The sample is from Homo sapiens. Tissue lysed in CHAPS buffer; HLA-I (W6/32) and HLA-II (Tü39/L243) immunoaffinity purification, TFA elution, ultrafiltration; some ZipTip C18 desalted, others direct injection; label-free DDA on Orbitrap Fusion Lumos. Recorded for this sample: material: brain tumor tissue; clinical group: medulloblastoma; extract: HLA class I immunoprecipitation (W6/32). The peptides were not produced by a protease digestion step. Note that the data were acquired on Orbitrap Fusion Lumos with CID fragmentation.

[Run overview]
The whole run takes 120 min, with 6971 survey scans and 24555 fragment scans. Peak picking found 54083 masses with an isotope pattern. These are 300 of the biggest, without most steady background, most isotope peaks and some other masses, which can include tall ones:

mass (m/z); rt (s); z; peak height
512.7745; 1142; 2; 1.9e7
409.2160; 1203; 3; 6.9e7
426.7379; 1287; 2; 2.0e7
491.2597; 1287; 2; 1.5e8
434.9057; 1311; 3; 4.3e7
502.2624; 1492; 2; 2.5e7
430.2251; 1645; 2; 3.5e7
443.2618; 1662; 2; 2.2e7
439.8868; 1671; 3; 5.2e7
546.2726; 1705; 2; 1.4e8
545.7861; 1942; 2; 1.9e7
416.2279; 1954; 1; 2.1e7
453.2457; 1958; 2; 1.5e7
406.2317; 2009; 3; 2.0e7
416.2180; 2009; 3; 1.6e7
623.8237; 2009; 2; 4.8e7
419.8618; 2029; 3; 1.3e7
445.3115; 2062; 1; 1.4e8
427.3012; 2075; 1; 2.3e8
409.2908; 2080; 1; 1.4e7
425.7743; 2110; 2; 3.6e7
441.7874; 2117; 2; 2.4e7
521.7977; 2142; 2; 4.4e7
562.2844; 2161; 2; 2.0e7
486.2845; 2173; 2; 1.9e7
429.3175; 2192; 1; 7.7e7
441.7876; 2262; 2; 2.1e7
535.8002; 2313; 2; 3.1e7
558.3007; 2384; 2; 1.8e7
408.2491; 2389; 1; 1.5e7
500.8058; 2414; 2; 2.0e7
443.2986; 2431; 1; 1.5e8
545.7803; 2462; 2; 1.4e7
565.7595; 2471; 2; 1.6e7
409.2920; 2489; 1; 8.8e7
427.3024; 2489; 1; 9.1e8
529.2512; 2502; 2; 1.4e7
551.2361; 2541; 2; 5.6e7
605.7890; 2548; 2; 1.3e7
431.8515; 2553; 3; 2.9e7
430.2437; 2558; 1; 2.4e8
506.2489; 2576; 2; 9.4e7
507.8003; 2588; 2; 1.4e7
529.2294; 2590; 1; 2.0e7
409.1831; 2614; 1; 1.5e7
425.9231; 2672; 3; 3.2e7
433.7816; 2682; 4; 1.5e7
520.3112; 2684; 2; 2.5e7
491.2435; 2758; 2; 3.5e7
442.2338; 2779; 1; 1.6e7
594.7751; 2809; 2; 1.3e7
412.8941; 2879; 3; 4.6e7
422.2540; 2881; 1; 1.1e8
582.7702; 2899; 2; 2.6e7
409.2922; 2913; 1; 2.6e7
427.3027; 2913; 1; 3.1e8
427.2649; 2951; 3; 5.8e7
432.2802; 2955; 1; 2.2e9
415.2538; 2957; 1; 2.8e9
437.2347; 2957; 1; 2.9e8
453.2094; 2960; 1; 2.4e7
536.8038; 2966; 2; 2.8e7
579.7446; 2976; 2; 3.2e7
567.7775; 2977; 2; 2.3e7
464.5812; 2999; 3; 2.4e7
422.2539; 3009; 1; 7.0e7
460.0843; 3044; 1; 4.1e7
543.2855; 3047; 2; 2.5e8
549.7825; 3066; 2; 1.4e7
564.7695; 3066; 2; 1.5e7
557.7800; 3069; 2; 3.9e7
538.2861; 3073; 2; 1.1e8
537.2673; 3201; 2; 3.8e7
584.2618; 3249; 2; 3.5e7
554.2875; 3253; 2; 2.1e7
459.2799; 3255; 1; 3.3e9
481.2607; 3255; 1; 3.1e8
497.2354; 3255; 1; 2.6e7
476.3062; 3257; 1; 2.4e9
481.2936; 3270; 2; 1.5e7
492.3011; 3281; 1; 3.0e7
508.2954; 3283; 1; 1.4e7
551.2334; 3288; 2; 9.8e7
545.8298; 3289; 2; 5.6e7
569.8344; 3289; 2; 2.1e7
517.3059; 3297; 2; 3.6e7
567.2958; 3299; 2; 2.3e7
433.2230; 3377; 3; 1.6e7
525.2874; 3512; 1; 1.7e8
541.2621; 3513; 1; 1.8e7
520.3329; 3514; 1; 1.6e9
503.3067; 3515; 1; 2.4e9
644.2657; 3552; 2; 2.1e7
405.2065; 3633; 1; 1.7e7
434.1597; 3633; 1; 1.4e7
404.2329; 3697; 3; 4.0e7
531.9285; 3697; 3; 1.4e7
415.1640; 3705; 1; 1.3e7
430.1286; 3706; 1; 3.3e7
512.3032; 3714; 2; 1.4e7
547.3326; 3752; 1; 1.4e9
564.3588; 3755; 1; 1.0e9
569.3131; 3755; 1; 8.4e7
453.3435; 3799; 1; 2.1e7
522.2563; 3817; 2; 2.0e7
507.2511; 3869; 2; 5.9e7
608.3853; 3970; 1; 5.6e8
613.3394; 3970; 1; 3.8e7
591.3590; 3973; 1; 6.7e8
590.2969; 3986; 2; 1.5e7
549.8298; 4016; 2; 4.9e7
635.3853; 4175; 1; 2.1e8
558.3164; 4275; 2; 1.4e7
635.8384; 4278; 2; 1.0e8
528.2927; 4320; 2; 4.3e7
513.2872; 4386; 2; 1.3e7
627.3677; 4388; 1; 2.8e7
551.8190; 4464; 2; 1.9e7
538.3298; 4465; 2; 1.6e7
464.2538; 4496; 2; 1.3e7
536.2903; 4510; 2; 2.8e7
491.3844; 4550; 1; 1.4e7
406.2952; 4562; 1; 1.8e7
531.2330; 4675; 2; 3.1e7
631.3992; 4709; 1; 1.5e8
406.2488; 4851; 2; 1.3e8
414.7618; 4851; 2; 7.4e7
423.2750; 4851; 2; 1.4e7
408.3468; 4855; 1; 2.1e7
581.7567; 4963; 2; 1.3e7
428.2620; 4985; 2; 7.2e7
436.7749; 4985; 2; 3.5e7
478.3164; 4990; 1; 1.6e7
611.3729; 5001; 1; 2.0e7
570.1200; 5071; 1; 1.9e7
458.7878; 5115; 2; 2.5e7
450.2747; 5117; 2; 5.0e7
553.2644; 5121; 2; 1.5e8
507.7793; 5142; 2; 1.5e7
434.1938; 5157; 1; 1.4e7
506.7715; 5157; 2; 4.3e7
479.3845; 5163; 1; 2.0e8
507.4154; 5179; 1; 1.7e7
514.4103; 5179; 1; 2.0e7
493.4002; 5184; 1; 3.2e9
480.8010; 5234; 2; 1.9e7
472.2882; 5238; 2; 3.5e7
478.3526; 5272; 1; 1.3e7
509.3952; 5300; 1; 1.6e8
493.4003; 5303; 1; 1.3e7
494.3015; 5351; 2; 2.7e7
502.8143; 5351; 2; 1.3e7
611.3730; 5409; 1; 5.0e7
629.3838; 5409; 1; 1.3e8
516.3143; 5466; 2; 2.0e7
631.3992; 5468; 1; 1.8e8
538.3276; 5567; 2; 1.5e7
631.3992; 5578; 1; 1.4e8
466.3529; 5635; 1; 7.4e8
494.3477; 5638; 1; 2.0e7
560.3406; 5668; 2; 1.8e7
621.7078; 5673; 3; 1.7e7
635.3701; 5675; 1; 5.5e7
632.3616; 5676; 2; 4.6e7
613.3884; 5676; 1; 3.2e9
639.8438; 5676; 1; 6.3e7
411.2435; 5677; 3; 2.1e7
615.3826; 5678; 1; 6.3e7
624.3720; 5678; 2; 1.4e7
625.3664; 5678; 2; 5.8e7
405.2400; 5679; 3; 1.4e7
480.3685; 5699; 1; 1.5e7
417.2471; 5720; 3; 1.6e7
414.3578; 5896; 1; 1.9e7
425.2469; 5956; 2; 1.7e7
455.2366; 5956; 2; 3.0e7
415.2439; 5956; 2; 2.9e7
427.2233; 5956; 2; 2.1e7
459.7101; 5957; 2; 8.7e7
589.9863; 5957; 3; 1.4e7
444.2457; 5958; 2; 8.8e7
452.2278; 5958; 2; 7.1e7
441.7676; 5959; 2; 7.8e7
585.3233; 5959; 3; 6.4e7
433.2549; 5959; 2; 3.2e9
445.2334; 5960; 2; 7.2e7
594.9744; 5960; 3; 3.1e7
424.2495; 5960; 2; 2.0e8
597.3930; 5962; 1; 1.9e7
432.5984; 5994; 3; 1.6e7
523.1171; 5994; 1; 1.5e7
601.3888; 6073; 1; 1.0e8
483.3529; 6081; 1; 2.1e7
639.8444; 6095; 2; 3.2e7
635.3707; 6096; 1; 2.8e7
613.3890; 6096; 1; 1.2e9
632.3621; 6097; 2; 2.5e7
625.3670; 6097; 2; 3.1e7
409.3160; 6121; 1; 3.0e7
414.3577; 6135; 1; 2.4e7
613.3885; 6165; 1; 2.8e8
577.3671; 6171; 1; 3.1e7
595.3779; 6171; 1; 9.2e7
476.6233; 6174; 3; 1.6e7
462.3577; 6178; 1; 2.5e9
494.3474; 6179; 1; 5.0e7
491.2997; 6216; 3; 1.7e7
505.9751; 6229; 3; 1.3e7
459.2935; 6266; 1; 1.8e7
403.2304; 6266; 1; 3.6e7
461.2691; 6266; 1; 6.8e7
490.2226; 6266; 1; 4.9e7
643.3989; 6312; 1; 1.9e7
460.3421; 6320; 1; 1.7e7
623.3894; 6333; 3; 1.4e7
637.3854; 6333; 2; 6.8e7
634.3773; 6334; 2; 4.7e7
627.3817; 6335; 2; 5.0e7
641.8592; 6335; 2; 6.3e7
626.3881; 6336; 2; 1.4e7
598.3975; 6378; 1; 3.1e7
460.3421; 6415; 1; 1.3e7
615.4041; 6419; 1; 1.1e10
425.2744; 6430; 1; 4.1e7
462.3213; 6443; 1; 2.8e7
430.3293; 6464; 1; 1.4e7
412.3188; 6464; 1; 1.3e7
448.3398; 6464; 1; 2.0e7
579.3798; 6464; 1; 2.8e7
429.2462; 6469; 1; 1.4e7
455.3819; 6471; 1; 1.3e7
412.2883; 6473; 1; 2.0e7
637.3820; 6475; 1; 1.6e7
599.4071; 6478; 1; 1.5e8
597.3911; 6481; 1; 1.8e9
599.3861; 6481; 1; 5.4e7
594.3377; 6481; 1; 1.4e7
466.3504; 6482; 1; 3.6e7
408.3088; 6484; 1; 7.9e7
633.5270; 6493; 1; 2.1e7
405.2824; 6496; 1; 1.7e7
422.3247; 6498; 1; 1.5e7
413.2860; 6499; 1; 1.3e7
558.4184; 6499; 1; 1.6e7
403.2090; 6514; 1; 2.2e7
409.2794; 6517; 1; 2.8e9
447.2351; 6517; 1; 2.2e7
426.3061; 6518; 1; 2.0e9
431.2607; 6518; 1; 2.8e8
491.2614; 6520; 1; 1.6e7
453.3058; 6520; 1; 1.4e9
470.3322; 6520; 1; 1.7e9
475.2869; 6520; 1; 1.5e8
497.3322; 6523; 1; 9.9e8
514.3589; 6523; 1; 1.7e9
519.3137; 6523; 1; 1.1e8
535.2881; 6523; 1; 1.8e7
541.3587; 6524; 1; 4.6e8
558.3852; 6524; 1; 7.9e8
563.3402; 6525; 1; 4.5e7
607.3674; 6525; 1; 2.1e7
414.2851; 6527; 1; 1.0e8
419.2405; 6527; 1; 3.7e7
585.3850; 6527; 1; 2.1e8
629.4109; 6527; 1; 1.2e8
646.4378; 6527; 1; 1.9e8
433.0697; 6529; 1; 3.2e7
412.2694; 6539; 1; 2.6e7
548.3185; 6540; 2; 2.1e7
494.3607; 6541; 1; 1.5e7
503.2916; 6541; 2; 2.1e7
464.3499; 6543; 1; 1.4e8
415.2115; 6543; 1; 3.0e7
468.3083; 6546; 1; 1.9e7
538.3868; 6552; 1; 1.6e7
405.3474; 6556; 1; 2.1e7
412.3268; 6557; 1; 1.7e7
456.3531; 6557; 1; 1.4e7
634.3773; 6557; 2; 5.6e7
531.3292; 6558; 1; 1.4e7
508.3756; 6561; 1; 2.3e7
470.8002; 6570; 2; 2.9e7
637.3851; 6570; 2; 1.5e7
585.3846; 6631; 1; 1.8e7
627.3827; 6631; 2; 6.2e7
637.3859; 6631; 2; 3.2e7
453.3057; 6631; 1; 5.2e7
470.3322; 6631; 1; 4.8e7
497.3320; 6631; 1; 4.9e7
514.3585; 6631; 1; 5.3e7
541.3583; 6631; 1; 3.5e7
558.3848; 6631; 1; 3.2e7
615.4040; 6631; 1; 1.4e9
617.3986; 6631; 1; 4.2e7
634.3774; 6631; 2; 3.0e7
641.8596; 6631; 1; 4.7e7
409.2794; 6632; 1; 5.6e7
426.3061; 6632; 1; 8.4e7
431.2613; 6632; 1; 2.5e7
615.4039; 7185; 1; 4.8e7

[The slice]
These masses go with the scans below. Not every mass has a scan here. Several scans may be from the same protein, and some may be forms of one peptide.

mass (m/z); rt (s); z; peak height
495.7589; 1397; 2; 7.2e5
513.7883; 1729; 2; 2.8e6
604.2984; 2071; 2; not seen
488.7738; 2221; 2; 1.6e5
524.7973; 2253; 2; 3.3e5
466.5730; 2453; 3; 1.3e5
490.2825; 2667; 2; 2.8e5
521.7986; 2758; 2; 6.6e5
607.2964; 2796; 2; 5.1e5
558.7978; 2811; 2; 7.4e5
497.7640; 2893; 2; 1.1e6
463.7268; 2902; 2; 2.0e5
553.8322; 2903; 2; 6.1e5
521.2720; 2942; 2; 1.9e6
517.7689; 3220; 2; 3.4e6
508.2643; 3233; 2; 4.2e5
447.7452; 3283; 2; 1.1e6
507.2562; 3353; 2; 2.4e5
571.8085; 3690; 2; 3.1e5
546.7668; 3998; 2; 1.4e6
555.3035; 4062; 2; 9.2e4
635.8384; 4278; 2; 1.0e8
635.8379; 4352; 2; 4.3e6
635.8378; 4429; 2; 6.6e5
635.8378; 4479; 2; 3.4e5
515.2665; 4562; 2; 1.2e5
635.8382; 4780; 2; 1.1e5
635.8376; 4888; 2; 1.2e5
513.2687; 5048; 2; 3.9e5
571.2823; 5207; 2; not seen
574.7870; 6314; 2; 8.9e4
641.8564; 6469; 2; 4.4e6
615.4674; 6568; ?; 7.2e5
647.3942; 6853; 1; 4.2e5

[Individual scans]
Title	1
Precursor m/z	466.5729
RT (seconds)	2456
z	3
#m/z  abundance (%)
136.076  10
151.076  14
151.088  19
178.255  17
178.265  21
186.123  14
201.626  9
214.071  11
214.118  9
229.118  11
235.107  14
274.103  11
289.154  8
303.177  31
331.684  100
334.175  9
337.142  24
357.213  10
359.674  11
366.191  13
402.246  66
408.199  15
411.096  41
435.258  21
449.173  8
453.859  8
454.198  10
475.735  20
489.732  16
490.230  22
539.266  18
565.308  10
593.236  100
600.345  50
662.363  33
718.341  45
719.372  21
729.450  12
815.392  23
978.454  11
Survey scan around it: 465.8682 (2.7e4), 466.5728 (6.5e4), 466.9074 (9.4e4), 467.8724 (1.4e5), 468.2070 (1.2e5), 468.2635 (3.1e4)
Candidates:
1) ESYKLDPYVQR | very likely, 90%
Annotation: y2 +QR 303.177, y3 +V 402.246, y3 2+ 201.626, y4 +Y 565.308, y5 +P 662.363, y5 2+ 331.684, b4-H2O 490.230, b6-H2O 718.341, b6-H2O 2+ 359.674, b7-H2O 815.392, b7-H2O 2+ 408.199, b8-H2O 978.454, b8-H2O 2+ 489.732, b9-H2O 2+ 539.266, LD internal 229.118, KLD internal 357.213, Y immonium 136.076

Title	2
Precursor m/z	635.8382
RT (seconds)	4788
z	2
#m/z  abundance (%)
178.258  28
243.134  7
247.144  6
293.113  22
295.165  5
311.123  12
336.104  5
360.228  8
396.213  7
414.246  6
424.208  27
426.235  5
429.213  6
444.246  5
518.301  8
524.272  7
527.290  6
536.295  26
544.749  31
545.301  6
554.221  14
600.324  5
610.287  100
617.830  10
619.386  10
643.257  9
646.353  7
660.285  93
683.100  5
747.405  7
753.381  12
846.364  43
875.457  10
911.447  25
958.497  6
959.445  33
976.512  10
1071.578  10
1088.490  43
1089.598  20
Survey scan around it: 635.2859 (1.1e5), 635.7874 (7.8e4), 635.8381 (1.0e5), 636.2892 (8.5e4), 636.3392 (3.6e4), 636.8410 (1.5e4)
Candidates:
1) VFIGTGATGATLY | near certain, 99%
Annotation: y2 +LY 295.165, y3 +T 396.213, y5 +GA 524.272, y8 +GAT 753.381, y10 +GT 911.447, b2 +VF 247.144, b3 +I 360.228, b5 +GT 518.301, b7 +GA 646.353, b8 +T 747.405, b10 +GA 875.457, b11 +T 976.512, b12 +L 1089.598, b11-H2O 958.497, b12-H2O 1071.578

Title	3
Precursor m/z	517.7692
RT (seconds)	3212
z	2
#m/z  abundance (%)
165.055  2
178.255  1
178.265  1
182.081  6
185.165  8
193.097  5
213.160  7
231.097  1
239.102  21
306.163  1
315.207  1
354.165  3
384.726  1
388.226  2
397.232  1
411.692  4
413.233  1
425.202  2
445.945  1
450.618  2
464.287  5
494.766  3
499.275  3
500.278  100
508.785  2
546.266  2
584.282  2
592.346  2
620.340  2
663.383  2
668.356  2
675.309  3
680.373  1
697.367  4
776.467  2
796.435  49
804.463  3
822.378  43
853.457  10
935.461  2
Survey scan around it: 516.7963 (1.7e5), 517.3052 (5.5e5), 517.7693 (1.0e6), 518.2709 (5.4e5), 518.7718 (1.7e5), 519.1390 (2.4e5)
Candidates:
1) VLFEHAVGY | near certain, 99%
Annotation: y1 +Y 182.081, y2 +G 239.102, y5 +HAV 546.266, y6 +E 675.309, y7 +F 822.378, y7 2+ 411.692, y8 +L 935.461, b2 +VL 213.160, b6 697.367, b7 +V 796.435, b8 +G 853.457, a2 185.165

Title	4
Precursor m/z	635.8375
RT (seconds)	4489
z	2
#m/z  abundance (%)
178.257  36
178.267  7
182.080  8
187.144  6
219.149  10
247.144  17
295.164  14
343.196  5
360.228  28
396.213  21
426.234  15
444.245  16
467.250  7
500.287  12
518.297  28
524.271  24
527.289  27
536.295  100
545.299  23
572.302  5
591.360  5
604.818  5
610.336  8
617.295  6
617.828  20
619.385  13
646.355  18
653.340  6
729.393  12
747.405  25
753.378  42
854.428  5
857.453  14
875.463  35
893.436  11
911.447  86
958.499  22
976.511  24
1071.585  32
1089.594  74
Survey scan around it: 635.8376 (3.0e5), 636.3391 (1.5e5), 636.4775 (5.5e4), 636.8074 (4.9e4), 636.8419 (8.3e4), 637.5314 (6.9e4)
Same precursor as scan 2, but 5 min earlier. Shared peaks include that scan's b10, b11, b12, y2, y3, y5, y8 and y10.
Candidates:
1) VFIGTGATGATLY | near certain, 99%
Annotation: y1 +Y 182.080, y2 +L 295.164, y3 +T 396.213, y4 +A 467.250, y5 +G 524.271, y8 +GAT 753.378, y9 +T 854.428, y10 +G 911.447, b2 +VF 247.144, b3 +I 360.228, b5 +GT 518.297, b7 +GA 646.355, b8 +T 747.405, b10 +GA 875.463, b11 +T 976.511, b12 +L 1089.594, y10-H2O 893.436, b5-H2O 500.287, b8-H2O 729.393, b10-H2O 857.453, b11-H2O 958.499, b12-H2O 1071.585, a2 219.149, GATL internal 343.196

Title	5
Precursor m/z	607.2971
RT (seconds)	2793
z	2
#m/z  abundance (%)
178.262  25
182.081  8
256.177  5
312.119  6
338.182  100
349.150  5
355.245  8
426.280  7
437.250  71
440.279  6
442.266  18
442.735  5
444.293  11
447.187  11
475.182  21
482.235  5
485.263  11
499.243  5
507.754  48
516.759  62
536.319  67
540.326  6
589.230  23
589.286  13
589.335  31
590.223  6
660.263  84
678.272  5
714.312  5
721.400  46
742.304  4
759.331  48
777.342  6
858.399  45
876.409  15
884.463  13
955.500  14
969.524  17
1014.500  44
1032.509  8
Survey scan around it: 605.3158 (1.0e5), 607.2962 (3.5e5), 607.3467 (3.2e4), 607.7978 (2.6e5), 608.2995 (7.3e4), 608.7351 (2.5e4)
Candidates:
1) EEAYNAVVRY | near certain, 99%
Annotation: y1 +Y 182.081, y2 +R 338.182, y3 +V 437.250, y4 +V 536.319, y6 +NA 721.400, y7 +Y 884.463, y7 2+ 442.735, y8 +A 955.500, b6 678.272, b7 +V 777.342, b8 +V 876.409, b9 +R 1032.509, b9 2+ 516.759, b3-H2O 312.119, b4-H2O 475.182, b5-H2O 589.230, b6-H2O 660.263, b7-H2O 759.331, b8-H2O 858.399, b9-H2O 1014.500, b9-H2O 2+ 507.754, VR internal 256.177, AYN internal 349.150, VVR internal 355.245, AVVR internal 426.280

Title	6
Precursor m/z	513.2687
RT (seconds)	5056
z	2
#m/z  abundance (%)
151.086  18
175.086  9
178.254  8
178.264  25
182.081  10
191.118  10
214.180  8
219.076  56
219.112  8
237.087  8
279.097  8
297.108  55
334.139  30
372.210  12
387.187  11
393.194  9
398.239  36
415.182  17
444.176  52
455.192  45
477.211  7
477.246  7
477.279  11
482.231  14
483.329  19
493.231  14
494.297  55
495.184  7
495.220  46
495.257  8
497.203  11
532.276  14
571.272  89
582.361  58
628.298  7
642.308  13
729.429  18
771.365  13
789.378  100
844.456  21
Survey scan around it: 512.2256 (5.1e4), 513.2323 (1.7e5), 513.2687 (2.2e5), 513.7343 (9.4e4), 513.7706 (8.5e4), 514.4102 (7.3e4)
Candidates:
1) NVIALAFDY | near certain, 99%
Annotation: y1 +Y 182.081, y2 +D 297.108, y3 +F 444.176, y5 +LA 628.298, b4 398.239, b6 +LA 582.361, b7 +F 729.429, b8 +D 844.456, y2-H2O 279.097, y4-H2O 497.203, b5-NH3 494.297, AFD internal 334.139

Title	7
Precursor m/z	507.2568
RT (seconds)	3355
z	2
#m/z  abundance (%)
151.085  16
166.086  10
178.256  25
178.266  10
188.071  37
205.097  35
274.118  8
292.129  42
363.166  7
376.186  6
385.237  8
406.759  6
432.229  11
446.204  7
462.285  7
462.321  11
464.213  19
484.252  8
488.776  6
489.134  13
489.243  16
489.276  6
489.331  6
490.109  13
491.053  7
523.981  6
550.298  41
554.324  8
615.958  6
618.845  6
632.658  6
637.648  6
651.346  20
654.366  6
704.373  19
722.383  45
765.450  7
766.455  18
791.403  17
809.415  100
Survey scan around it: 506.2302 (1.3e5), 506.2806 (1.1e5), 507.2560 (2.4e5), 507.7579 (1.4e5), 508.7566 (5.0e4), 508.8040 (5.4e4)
Candidates:
1) ADHLLTASW | near certain, 99%
Annotation: y1 +W 205.097, y2 +S 292.129, y3 +A 363.166, y4 +T 464.213, b5 550.298, b6 +T 651.346, b7 +A 722.383, b8 +S 809.415, y2-H2O 274.118, y4-H2O 446.204, b7-H2O 704.373, b8-H2O 791.403

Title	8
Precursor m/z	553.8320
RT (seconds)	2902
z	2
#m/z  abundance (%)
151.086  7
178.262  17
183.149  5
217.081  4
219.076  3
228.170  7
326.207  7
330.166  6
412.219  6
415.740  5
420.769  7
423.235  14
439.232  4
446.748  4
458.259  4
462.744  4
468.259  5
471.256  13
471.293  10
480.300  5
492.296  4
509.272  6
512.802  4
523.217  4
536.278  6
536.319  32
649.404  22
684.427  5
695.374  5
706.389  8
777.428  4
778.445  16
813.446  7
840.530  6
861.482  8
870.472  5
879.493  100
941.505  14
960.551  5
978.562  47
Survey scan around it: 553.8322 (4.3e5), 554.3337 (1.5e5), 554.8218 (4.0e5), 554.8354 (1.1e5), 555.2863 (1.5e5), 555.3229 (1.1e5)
Candidates:
1) KVTELLRTF | near certain, 99%
Annotation: y3 +RTF 423.235, y4 +L 536.319, y5 +L 649.404, y6 +E 778.445, y7 +T 879.493, y8 +V 978.562, b2 +KV 228.170, b4 +TE 458.259, b6 +LL 684.427, b7 +R 840.530, b7 2+ 420.769, b8 2+ +T 471.293, y7-H2O 861.482, y8-H2O 960.551, VTE internal 330.166

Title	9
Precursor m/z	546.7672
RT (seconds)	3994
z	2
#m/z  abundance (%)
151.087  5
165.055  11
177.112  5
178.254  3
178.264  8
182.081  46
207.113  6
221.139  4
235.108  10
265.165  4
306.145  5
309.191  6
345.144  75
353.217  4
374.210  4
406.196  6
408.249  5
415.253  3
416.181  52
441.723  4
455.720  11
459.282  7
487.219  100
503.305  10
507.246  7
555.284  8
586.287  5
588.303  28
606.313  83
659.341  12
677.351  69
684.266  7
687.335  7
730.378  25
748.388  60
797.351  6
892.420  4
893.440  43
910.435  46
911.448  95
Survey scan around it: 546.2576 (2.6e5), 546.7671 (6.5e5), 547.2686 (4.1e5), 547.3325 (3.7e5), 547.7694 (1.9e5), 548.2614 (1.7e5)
Candidates:
1) YLETVAAYY | near certain, 99%
Annotation: y1 +Y 182.081, y2 +Y 345.144, y3 +A 416.181, y4 +A 487.219, y5 +V 586.287, y6 +T 687.335, b3 +YLE 406.196, b4 +T 507.246, b5 +V 606.313, b6 +A 677.351, b7 +A 748.388, b8 +Y 911.448, b5-H2O 588.303, b6-H2O 659.341, b7-H2O 730.378, b8-H2O 893.440, AY-CO internal 207.113, AY internal 235.108, AAY internal 306.145

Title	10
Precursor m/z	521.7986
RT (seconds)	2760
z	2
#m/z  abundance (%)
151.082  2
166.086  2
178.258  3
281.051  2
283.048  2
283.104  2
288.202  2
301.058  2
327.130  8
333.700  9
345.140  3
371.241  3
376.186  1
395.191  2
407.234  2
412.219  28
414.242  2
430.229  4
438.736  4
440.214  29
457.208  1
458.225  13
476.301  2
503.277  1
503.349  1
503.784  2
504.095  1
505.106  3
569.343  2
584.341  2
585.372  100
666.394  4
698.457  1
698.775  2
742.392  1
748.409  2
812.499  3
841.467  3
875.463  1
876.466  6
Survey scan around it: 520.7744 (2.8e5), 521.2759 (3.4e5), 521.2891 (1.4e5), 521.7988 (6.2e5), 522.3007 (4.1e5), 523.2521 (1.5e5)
Candidates:
1) ETNIPTVLR | near certain, 99%
Annotation: y2 +LR 288.202, y5 +PTV 585.372, y6 +I 698.457, y7 +N 812.499, b3 +ETN 345.140, b4 +I 458.225, b3-H2O 327.130, b4-H2O 440.214, a4 430.229

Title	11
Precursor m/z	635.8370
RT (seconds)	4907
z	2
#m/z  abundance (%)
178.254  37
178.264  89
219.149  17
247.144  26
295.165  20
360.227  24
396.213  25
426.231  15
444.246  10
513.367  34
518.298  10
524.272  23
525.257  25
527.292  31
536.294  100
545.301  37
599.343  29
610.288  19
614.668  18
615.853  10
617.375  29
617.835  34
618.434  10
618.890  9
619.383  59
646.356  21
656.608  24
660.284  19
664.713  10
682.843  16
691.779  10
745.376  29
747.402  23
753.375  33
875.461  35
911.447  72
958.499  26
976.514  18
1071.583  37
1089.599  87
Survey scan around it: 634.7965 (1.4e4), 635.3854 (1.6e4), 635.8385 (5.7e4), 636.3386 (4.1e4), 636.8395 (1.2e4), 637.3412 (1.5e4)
The same precursor as scan 4, but 7 min later. Shared peaks include scan 4's b10, b11, b12, y2, y3, y5, y8 and y10.
Candidates:
1) VFIGTGATGATLY | near certain, 99%
Annotation: y2 +LY 295.165, y3 +T 396.213, y5 +GA 524.272, y8 +GAT 753.375, y10 +GT 911.447, b2 +VF 247.144, b3 +I 360.227, b5 +GT 518.298, b7 +GA 646.356, b8 +T 747.402, b10 +GA 875.461, b11 +T 976.514, b12 +L 1089.599, b11-H2O 958.499, b12-H2O 1071.583, a2 219.149

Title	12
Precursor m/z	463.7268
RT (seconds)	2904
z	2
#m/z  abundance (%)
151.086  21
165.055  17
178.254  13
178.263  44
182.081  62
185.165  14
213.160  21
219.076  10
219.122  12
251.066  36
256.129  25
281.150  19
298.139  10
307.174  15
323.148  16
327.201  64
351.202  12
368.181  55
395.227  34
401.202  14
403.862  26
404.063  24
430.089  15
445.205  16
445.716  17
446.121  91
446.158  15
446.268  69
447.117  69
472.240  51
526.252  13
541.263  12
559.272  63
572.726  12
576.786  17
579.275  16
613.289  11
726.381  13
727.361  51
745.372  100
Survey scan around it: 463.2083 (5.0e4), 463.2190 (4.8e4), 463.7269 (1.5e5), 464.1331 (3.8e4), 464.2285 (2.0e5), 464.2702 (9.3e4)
Candidates:
1) AELSASSVY | near certain, 99%
Annotation: y1 +Y 182.081, y2 +V 281.150, y3 +S 368.181, y5 +AS 526.252, y6 +S 613.289, b4 401.202, b5 +A 472.240, b6 +S 559.272, b8 +SV 745.372, b6-H2O 541.263, b8-H2O 727.361

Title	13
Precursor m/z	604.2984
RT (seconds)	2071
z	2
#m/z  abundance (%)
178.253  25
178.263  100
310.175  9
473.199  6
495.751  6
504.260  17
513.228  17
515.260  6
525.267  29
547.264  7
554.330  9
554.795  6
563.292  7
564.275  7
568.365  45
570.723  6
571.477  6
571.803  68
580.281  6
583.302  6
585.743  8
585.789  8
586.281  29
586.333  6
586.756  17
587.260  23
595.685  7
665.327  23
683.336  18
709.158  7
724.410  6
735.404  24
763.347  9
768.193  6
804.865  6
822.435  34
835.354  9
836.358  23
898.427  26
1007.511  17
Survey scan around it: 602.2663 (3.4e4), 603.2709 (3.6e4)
Candidates:
1) AEGQSPLSQKY | likely, 80%
Annotation: y2 +KY 310.175, y4 +SQ 525.267, y6 +PL 735.404, y7 +S 822.435, y9 +GQ 1007.511, y9 2+ 504.260, b5 473.199, b7 +PL 683.336, b9 +SQ 898.427, y9-NH3 2+ 495.751, b7-H2O 665.327, PLSQK internal 554.330

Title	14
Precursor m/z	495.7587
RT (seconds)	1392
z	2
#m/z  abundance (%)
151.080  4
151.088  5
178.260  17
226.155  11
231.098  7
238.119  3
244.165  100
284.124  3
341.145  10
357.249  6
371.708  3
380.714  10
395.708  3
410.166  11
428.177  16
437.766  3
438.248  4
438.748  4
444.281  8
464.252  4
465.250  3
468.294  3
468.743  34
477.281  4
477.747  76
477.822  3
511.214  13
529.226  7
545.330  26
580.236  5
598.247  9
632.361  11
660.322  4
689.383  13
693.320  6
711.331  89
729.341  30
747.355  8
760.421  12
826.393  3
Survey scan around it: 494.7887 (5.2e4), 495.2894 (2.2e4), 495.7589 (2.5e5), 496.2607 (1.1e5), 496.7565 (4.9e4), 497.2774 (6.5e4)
Candidates:
1) ETAGSTSIPK | near certain, 99%
Annotation: y2 +PK 244.165, y3 +I 357.249, y4 +S 444.281, y5 +T 545.330, y6 +S 632.361, y7 +G 689.383, y8 +A 760.421, y8 2+ 380.714, b2 +ET 231.098, b8 747.355, y2-H2O 226.155, y8-H2O 2+ 371.708, b3-H2O 284.124, b4-H2O 341.145, b5-H2O 428.177, b6-H2O 529.226, b8-H2O 729.341, b9-H2O 826.393

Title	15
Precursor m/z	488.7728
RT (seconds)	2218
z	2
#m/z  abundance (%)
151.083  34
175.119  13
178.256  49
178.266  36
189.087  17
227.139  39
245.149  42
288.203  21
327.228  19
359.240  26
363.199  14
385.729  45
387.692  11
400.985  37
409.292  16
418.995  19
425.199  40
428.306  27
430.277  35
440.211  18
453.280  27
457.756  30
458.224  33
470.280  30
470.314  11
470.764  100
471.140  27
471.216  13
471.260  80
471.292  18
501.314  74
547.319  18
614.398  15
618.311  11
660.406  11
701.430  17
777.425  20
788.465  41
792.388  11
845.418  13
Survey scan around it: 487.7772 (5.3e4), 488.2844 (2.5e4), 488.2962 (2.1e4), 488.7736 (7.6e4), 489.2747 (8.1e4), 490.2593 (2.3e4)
Candidates:
1) TSSSLAAALR | near certain, 99%
Annotation: y1 +R 175.119, y2 +L 288.203, y3 +A 359.240, y4 +A 430.277, y5 +A 501.314, y6 +L 614.398, y7 +S 701.430, y8 +S 788.465, b2 +TS 189.087, b7 618.311, y8-H2O 2+ 385.729, b5-H2O 458.224

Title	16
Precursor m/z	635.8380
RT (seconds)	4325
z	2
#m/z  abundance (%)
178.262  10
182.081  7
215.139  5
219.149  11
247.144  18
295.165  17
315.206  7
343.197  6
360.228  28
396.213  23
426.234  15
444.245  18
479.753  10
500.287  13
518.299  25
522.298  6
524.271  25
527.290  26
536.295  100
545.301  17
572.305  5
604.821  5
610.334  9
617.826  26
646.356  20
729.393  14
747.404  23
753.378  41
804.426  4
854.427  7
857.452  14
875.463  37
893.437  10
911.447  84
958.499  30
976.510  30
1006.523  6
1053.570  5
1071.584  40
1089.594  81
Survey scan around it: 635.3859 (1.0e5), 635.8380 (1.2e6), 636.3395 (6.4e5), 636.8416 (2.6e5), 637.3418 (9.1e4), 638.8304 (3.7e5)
Same precursor as scan 2, but 8 min earlier. Shared peaks include that scan's b10, b11, b12, y2, y3, y5, y8 and y10.
Candidates:
1) VFIGTGATGATLY | near certain, 99%
Annotation: y1 +Y 182.081, y2 +L 295.165, y3 +T 396.213, y5 +GA 524.271, y8 +GAT 753.378, y9 +T 854.427, y10 +G 911.447, b2 +VF 247.144, b3 +I 360.228, b5 +GT 518.299, b7 +GA 646.356, b8 +T 747.404, b9 +G 804.426, b10 +A 875.463, b11 +T 976.510, b12 +L 1089.594, y10-H2O 893.437, y11-H2O 1006.523, b5-H2O 500.287, b8-H2O 729.393, b10-H2O 857.452, b11-H2O 958.499, b12-H2O 1071.584, a2 219.149, TL internal 215.139, GATL internal 343.197

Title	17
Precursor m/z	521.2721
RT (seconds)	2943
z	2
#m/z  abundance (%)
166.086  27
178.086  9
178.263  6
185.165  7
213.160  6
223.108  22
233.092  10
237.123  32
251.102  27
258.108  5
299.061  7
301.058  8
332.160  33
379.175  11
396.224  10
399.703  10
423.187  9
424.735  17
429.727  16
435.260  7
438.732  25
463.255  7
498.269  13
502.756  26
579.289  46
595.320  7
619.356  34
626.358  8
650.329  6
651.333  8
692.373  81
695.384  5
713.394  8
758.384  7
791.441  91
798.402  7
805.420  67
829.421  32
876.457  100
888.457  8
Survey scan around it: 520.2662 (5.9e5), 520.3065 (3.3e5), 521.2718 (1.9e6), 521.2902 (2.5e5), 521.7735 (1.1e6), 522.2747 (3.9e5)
Candidates:
1) YSVIRGEAF | near certain, 99%
Annotation: y1 +F 166.086, y2 +A 237.123, y4 +GE 423.187, y5 +R 579.289, y6 +I 692.373, y7 +V 791.441, y7 2+ 396.224, b2 +YS 251.102, b4 +VI 463.255, b5 +R 619.356, b7 +GE 805.420, b8 +A 876.457, b8 2+ 438.732, b2-H2O 233.092, b3-H2O 332.160, b8-H2O 2+ 429.727, a2 223.108, a4 435.260, VI-CO internal 185.165, VI internal 213.160, GEA internal 258.108

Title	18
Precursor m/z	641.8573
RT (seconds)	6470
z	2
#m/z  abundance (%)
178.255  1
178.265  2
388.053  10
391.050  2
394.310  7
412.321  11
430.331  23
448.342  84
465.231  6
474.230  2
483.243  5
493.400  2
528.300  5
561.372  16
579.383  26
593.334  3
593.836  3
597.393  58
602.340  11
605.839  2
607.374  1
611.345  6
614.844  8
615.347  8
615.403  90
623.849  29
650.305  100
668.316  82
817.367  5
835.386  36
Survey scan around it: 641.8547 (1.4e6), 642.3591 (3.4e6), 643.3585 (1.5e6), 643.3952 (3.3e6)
Candidates: unknown

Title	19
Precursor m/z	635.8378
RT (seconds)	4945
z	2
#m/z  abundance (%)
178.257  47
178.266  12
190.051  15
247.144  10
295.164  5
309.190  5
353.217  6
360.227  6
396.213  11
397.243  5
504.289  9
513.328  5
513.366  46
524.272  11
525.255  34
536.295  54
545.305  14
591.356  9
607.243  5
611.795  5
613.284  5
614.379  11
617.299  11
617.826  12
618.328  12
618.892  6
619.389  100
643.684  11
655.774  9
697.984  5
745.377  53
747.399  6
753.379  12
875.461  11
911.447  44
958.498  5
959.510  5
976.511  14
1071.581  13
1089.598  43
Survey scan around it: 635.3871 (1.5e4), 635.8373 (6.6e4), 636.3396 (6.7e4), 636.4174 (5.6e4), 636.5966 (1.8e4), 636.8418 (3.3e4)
Same precursor as scan 16, but 10 min later. The peaks in common include scan 16's b10, b11, b12, y2, y3, y5, y8 and y10.
Candidates:
1) VFIGTGATGATLY | near certain, 98%
Annotation: y2 +LY 295.164, y3 +T 396.213, y5 +GA 524.272, y8 +GAT 753.379, y10 +GT 911.447, b2 +VF 247.144, b3 +I 360.227, b8 747.399, b10 +GA 875.461, b11 +T 976.511, b12 +L 1089.598, b11-H2O 958.498, b12-H2O 1071.581, b11-H2O iso1 959.510

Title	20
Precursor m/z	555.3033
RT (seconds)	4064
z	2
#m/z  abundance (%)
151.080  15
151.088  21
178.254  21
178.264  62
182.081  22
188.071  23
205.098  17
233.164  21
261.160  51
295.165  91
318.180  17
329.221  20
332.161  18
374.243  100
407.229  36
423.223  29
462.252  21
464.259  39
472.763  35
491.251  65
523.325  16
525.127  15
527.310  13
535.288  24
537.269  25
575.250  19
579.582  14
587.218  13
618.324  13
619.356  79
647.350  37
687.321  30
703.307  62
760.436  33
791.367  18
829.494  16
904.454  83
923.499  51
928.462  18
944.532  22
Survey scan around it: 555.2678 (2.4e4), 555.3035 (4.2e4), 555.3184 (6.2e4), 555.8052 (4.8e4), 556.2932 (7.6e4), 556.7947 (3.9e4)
Candidates:
1) VSYLRPLDF | near certain, 99%
Annotation: y4 491.251, y5 +R 647.350, y6 +L 760.436, y7 +Y 923.499, y7 2+ 462.252, b5 619.356, b7 +PL 829.494, b8 2+ +D 472.763, b3-H2O 332.161

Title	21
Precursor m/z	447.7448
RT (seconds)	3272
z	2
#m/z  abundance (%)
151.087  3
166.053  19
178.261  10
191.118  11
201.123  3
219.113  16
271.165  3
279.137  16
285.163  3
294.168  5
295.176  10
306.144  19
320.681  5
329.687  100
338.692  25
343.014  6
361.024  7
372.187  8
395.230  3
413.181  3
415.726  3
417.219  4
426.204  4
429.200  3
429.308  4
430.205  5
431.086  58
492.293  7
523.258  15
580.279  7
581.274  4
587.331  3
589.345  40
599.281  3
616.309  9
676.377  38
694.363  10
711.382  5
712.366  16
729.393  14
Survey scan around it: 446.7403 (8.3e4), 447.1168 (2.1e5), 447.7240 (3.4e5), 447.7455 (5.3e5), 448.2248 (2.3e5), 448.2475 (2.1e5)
Candidates:
1) FASPGRLF | near certain, 98%
Annotation: y4 492.293, y5 +P 589.345, y5 2+ 295.176, y6 +S 676.377, y6 2+ 338.692, b2 +FA 219.113, b3 +S 306.144, y6-H2O 2+ 329.687, a2 191.118
Apparently also in the isolation window: VTNGPFIM(+15.99) [z=2] - y1 166.053, b2 201.123, y2 279.137, b4 372.187, y3 426.204, y4 523.258, y5 580.279, b6 616.309, b7 729.393

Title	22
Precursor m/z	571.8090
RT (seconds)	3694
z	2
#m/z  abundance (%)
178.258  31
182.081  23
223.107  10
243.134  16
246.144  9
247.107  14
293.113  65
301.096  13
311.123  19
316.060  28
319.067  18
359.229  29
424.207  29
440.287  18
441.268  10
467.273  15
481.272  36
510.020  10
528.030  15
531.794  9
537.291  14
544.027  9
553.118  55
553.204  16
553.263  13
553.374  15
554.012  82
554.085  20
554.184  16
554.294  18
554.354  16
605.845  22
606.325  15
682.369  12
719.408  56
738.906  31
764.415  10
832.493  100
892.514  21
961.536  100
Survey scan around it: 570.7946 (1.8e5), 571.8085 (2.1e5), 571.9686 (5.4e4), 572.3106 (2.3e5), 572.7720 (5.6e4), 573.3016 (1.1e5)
Candidates:
1) SYKNLLLEY | near certain, 99%
Annotation: y1 +Y 182.081, y2 +E 311.123, y3 +L 424.207, y4 +L 537.291, y6 +NL 764.415, y7 +K 892.514, b5 606.325, b6 +L 719.408, b7 +L 832.493, b8 +E 961.536, b8 2+ 481.272, y2-H2O 293.113, a2 223.107, LE internal 243.134

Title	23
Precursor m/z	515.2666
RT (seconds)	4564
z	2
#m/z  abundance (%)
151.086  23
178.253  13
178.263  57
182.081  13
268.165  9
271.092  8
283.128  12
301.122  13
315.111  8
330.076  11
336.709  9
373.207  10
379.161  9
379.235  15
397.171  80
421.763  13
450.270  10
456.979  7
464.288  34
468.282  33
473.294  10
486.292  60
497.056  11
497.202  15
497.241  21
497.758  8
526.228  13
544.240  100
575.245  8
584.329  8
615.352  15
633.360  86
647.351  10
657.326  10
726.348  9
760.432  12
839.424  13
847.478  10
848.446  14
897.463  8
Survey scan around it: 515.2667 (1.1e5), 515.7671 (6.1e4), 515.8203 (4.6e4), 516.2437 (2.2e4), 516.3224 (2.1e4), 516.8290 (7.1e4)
Candidates:
1) ATLSLFNTY | near certain, 99%
Annotation: y1 +Y 182.081, y2 +T 283.128, y3 +N 397.171, y4 +F 544.240, y5 +L 657.326, b4 373.207, b5 +L 486.292, b6 +F 633.360, b8 +NT 848.446, y3-H2O 379.161, y4-H2O 526.228, y6-H2O 726.348, y7-H2O 839.424, b3-H2O 268.165, b5-H2O 468.282, b6-H2O 615.352

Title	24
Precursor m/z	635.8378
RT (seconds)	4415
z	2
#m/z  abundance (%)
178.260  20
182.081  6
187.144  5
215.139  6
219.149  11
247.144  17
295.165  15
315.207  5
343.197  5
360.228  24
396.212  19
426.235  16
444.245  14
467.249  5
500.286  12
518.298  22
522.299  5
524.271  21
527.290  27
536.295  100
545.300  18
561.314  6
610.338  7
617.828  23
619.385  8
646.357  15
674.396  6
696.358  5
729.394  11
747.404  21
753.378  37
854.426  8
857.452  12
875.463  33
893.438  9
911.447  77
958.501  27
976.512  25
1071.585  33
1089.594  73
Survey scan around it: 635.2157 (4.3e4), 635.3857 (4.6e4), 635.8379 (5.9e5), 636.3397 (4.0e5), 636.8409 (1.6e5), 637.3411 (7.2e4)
The same precursor as scan 19, but 9 min earlier. Shared peaks include that scan's b10, b11, b12, y2, y3, y5, y8 and y10.
Candidates:
1) VFIGTGATGATLY | near certain, 99%
Annotation: y1 +Y 182.081, y2 +L 295.165, y3 +T 396.212, y4 +A 467.249, y5 +G 524.271, y7 +AT 696.358, y8 +G 753.378, y9 +T 854.426, y10 +G 911.447, b2 +VF 247.144, b3 +I 360.228, b5 +GT 518.298, b7 +GA 646.357, b8 +T 747.404, b10 +GA 875.463, b11 +T 976.512, b12 +L 1089.594, y10-H2O 893.438, b5-H2O 500.286, b8-H2O 729.394, b10-H2O 857.452, b11-H2O 958.501, b12-H2O 1071.585, a2 219.149, TL-CO internal 187.144, TL internal 215.139, GATL internal 343.197

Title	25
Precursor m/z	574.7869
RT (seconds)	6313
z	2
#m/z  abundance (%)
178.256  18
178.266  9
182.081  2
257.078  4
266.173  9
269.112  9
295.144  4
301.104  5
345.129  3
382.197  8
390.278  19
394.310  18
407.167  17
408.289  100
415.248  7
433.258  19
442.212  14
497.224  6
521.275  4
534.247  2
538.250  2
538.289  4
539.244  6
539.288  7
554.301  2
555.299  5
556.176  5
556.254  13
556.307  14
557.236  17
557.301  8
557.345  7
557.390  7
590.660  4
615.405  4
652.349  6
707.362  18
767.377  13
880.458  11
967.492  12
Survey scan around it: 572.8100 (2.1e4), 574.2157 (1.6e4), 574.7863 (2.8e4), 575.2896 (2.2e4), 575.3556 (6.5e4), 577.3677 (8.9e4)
Candidates:
1) FFFPLDLSY | near certain, 99%
Annotation: y1 +Y 182.081, y2 +S 269.112, y3 +L 382.197, y4 +D 497.224, y6 +PL 707.362, b2 +FF 295.144, b3 +F 442.212, b5 +PL 652.349, b6 +D 767.377, b7 +L 880.458, b8 +S 967.492

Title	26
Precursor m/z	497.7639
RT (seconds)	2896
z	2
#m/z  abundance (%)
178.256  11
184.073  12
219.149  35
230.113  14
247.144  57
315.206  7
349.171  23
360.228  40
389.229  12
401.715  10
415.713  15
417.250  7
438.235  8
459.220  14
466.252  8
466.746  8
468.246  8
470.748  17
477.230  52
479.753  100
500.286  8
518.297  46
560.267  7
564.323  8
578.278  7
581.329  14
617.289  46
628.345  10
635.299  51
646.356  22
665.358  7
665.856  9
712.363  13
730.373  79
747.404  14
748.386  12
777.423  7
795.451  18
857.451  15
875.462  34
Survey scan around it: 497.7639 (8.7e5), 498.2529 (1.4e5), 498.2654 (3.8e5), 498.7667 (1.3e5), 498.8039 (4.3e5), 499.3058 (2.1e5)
Against scan 11, this peptide measures about 276.15 Da lighter. Recurring here: that scan's b2, b3, b5, b7, b8 and b10. Moved by the same mass: that scan's y8 to 477.230 (y6 here), y10 to 635.299 (y8 here).
Candidates:
1) VFIGTGATGAT | near certain, 99%
Annotation: y4 349.171, y6 +GA 477.230, y7 +T 578.278, y8 +G 635.299, y9 +I 748.386, b2 +VF 247.144, b3 +I 360.228, b4 +G 417.250, b5 +T 518.297, b7 +GA 646.356, b8 +T 747.404, b10 +GA 875.462, y3-H2O 230.113, y6-H2O 459.220, y7-H2O 560.267, y8-H2O 617.289, y9-H2O 730.373, b5-H2O 500.286, b7-H2O 628.345, b10-H2O 857.451, a2 219.149

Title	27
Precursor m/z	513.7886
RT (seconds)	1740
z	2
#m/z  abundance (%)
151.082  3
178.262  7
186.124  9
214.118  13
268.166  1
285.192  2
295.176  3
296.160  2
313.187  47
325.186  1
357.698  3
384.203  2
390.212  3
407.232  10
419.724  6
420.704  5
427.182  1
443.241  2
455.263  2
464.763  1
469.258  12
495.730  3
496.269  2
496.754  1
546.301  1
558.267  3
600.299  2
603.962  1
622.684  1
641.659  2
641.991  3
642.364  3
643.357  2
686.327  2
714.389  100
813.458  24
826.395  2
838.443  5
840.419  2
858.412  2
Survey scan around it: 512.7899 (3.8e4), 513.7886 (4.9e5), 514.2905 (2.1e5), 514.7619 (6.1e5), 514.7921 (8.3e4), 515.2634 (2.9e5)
Candidates:
1) NVVPAGTVNR | very likely, 90%
Annotation: y5 546.301, y7 +PA 714.389, y7 2+ 357.698, y8 +V 813.458, y8 2+ 407.232, b2 +NV 214.118, b3 +V 313.187, b3-H2O 295.176, b3-NH3 296.160, a2 186.124, a3 285.192, VPA internal 268.166, VPAG internal 325.186

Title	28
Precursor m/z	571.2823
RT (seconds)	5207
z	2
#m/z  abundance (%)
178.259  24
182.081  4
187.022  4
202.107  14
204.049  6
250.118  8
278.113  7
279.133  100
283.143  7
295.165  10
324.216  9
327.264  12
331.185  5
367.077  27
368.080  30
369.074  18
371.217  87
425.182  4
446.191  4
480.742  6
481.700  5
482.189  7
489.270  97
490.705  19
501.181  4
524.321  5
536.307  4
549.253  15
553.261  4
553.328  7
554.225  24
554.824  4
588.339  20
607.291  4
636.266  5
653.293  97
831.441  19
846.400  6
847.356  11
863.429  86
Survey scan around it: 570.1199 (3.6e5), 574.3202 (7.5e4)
Candidates:
1) NYFEVPLPY | near certain, 99%
Annotation: y1 +Y 182.081, y2 +P 279.133, y4 +PL 489.270, y5 +V 588.339, b2 +NY 278.113, b3 +F 425.182, b4 +E 554.225, b5 +V 653.293, b7 +PL 863.429, b5-NH3 636.266, b7-NH3 846.400, a2 250.118

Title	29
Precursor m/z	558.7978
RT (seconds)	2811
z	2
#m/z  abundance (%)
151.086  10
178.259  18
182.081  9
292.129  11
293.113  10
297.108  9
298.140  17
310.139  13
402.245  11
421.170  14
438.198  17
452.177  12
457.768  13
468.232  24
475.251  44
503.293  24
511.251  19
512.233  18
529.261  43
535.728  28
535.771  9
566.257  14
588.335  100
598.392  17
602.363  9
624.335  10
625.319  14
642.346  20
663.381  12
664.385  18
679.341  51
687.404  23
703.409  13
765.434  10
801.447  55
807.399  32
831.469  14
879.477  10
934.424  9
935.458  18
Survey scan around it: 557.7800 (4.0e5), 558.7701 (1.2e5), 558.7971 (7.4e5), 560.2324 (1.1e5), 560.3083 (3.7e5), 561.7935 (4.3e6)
Candidates:
1) DSINVIDVNK | near certain, 99%
Annotation: y4 475.251, y5 +I 588.335, y6 +V 687.404, y7 +N 801.447, y8 2+ +I 457.768, b5 529.261, b6 +I 642.346, b3-H2O 298.140, b5-H2O 511.251, b5-NH3 512.233, b6-H2O 624.335, b6-NH3 625.319
Apparently also in the isolation window: DEHALIQQY [z=2] - y1 182.081, y2 310.139, y3 438.198, b5 566.257, b6 679.341, b7 807.399, b8 935.458

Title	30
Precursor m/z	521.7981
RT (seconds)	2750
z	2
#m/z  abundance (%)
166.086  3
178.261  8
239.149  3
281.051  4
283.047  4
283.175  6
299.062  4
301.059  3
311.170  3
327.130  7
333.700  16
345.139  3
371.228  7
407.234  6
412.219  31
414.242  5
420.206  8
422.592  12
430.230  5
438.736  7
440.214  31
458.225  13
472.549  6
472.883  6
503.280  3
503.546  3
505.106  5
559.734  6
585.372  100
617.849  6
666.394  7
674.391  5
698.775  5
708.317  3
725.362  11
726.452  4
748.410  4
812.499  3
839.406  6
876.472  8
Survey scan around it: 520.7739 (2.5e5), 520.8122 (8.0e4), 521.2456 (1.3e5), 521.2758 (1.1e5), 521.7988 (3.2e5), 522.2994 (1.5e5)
Same precursor as scan 10 and at about the same time. Recurring here: that scan's b3, b4, y5 and y7.
Candidates:
1) ETNIPTVLR | very likely, 90%
Annotation: y5 585.372, y7 +NI 812.499, b3 +ETN 345.139, b4 +I 458.225, b3-H2O 327.130, b4-H2O 440.214, a4 430.230

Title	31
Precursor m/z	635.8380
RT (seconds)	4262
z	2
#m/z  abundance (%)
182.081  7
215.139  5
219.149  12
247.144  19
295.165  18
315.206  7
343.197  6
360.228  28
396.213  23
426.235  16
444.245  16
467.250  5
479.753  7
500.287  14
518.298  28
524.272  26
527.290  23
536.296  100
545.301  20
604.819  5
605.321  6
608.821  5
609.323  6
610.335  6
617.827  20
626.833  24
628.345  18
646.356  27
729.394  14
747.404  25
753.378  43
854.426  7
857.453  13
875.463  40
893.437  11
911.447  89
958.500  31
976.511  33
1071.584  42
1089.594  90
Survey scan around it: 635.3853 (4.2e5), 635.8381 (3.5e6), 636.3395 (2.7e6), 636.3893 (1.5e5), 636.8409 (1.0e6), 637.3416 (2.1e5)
The same precursor as scan 16. The peaks in common include scan 16's b12, y1, y2, y3, y5, y8, y9 and y10.
Candidates:
1) VFIGTGATGATLY | near certain, 99%
Annotation: y1 +Y 182.081, y2 +L 295.165, y3 +T 396.213, y4 +A 467.250, y5 +G 524.272, y8 +GAT 753.378, y9 +T 854.426, y10 +G 911.447, b2 +VF 247.144, b3 +I 360.228, b5 +GT 518.298, b7 +GA 646.356, b8 +T 747.404, b10 +GA 875.463, b11 +T 976.511, b12 +L 1089.594, y10-H2O 893.437, b5-H2O 500.287, b7-H2O 628.345, b8-H2O 729.394, b10-H2O 857.453, b11-H2O 958.500, b12-H2O 1071.584, a2 219.149, prec-H2O 2+ 626.833, TL internal 215.139, GATL internal 343.197

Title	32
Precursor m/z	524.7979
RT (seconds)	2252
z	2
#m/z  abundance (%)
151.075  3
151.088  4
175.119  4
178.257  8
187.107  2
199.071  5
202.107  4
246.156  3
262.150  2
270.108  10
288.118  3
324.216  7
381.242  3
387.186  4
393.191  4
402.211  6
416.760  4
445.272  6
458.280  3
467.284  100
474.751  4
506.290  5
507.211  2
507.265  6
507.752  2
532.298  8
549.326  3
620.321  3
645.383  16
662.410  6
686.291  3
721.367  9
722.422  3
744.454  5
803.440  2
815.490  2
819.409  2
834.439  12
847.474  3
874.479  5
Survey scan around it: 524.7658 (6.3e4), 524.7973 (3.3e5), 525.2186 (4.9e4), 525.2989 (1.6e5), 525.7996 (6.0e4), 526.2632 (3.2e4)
Candidates:
1) DTAVLFRAR | near certain, 99%
Annotation: y1 +R 175.119, y2 +A 246.156, y4 +FR 549.326, y5 +L 662.410, y6 2+ +V 381.242, y7 2+ +A 416.760, y8 2+ +T 467.284, b3 +DTA 288.118, b4 +V 387.186, b7 +LFR 803.440, b8 +A 874.479, y4-NH3 532.298, y5-NH3 645.383, y6-NH3 744.454, y7-NH3 815.490, y8-H2O 2+ 458.280, b2-H2O 199.071, b3-H2O 270.108

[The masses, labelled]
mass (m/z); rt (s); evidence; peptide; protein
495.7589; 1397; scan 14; ETAGSTSIPK; NOP56
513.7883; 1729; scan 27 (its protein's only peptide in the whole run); NVVPAGTVNR; LATS1 (rests on one peptide)
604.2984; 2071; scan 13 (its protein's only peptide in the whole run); AEGQSPLSQKY (uncertain); NRBF2, if the peptide is right (rests on one peptide)
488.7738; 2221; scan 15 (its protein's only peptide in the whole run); TSSSLAAALR; CASKIN2 (rests on one peptide)
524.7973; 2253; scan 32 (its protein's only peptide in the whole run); DTAVLFRAR; ITGA7 (rests on one peptide)
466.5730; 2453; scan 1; ESYKLDPYVQR; DYNC1H1
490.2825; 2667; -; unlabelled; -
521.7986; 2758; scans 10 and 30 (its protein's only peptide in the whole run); ETNIPTVLR; AP3B2 (rests on one peptide)
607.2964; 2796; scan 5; EEAYNAVVRY; FMNL3
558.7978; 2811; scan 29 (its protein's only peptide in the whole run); DSINVIDVNK; RABGGTB (rests on one peptide)
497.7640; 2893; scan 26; VFIGTGATGAT; NDUFA4
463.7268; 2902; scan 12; AELSASSVY; A2M
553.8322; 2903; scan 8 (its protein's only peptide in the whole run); KVTELLRTF; STXBP2 (rests on one peptide)
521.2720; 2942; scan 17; YSVIRGEAF; A2M
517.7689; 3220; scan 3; VLFEHAVGY; NOP56
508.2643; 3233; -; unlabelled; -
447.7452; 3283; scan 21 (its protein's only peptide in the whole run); FASPGRLF; JUND (rests on one peptide)
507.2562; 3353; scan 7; ADHLLTASW; IRF7
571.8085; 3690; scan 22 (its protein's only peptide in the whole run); SYKNLLLEY; GCC2 (rests on one peptide)
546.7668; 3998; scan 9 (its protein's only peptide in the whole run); YLETVAAYY; IL32 (rests on one peptide)
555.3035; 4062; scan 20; VSYLRPLDF; KIFBP
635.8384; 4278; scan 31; VFIGTGATGATLY; NDUFA4
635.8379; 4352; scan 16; VFIGTGATGATLY; NDUFA4
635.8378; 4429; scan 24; VFIGTGATGATLY; NDUFA4
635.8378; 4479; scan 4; VFIGTGATGATLY; NDUFA4
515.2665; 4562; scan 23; ATLSLFNTY; PRRC2C
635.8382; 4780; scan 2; VFIGTGATGATLY; NDUFA4
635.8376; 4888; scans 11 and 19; VFIGTGATGATLY; NDUFA4
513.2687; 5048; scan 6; NVIALAFDY; LRP1 (or a close relative)
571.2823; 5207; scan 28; NYFEVPLPY; DTX3L
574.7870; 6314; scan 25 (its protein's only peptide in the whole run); FFFPLDLSY; ITGAM (rests on one peptide)
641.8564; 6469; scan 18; unlabelled; -
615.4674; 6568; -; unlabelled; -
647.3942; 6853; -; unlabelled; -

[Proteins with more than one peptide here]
- Scans 2, 4, 11, 16, 19, 24, 26 and 31: 2 peptides of Cytochrome c oxidase subunit NDUFA4 (NDUFA4, O00483). These scans cover residues 20-32 of its 81 residues.
- Scans 3 and 14: 2 peptides of Nucleolar protein 56 (NOP56, O00567). These scans cover residues 6-14 and 524-533 of its 594 residues.
- Scans 12 and 17: 2 peptides of Alpha-2-macroglobulin (A2M, P01023). These scans cover residues 611-619 and 800-808 of its 1474 residues.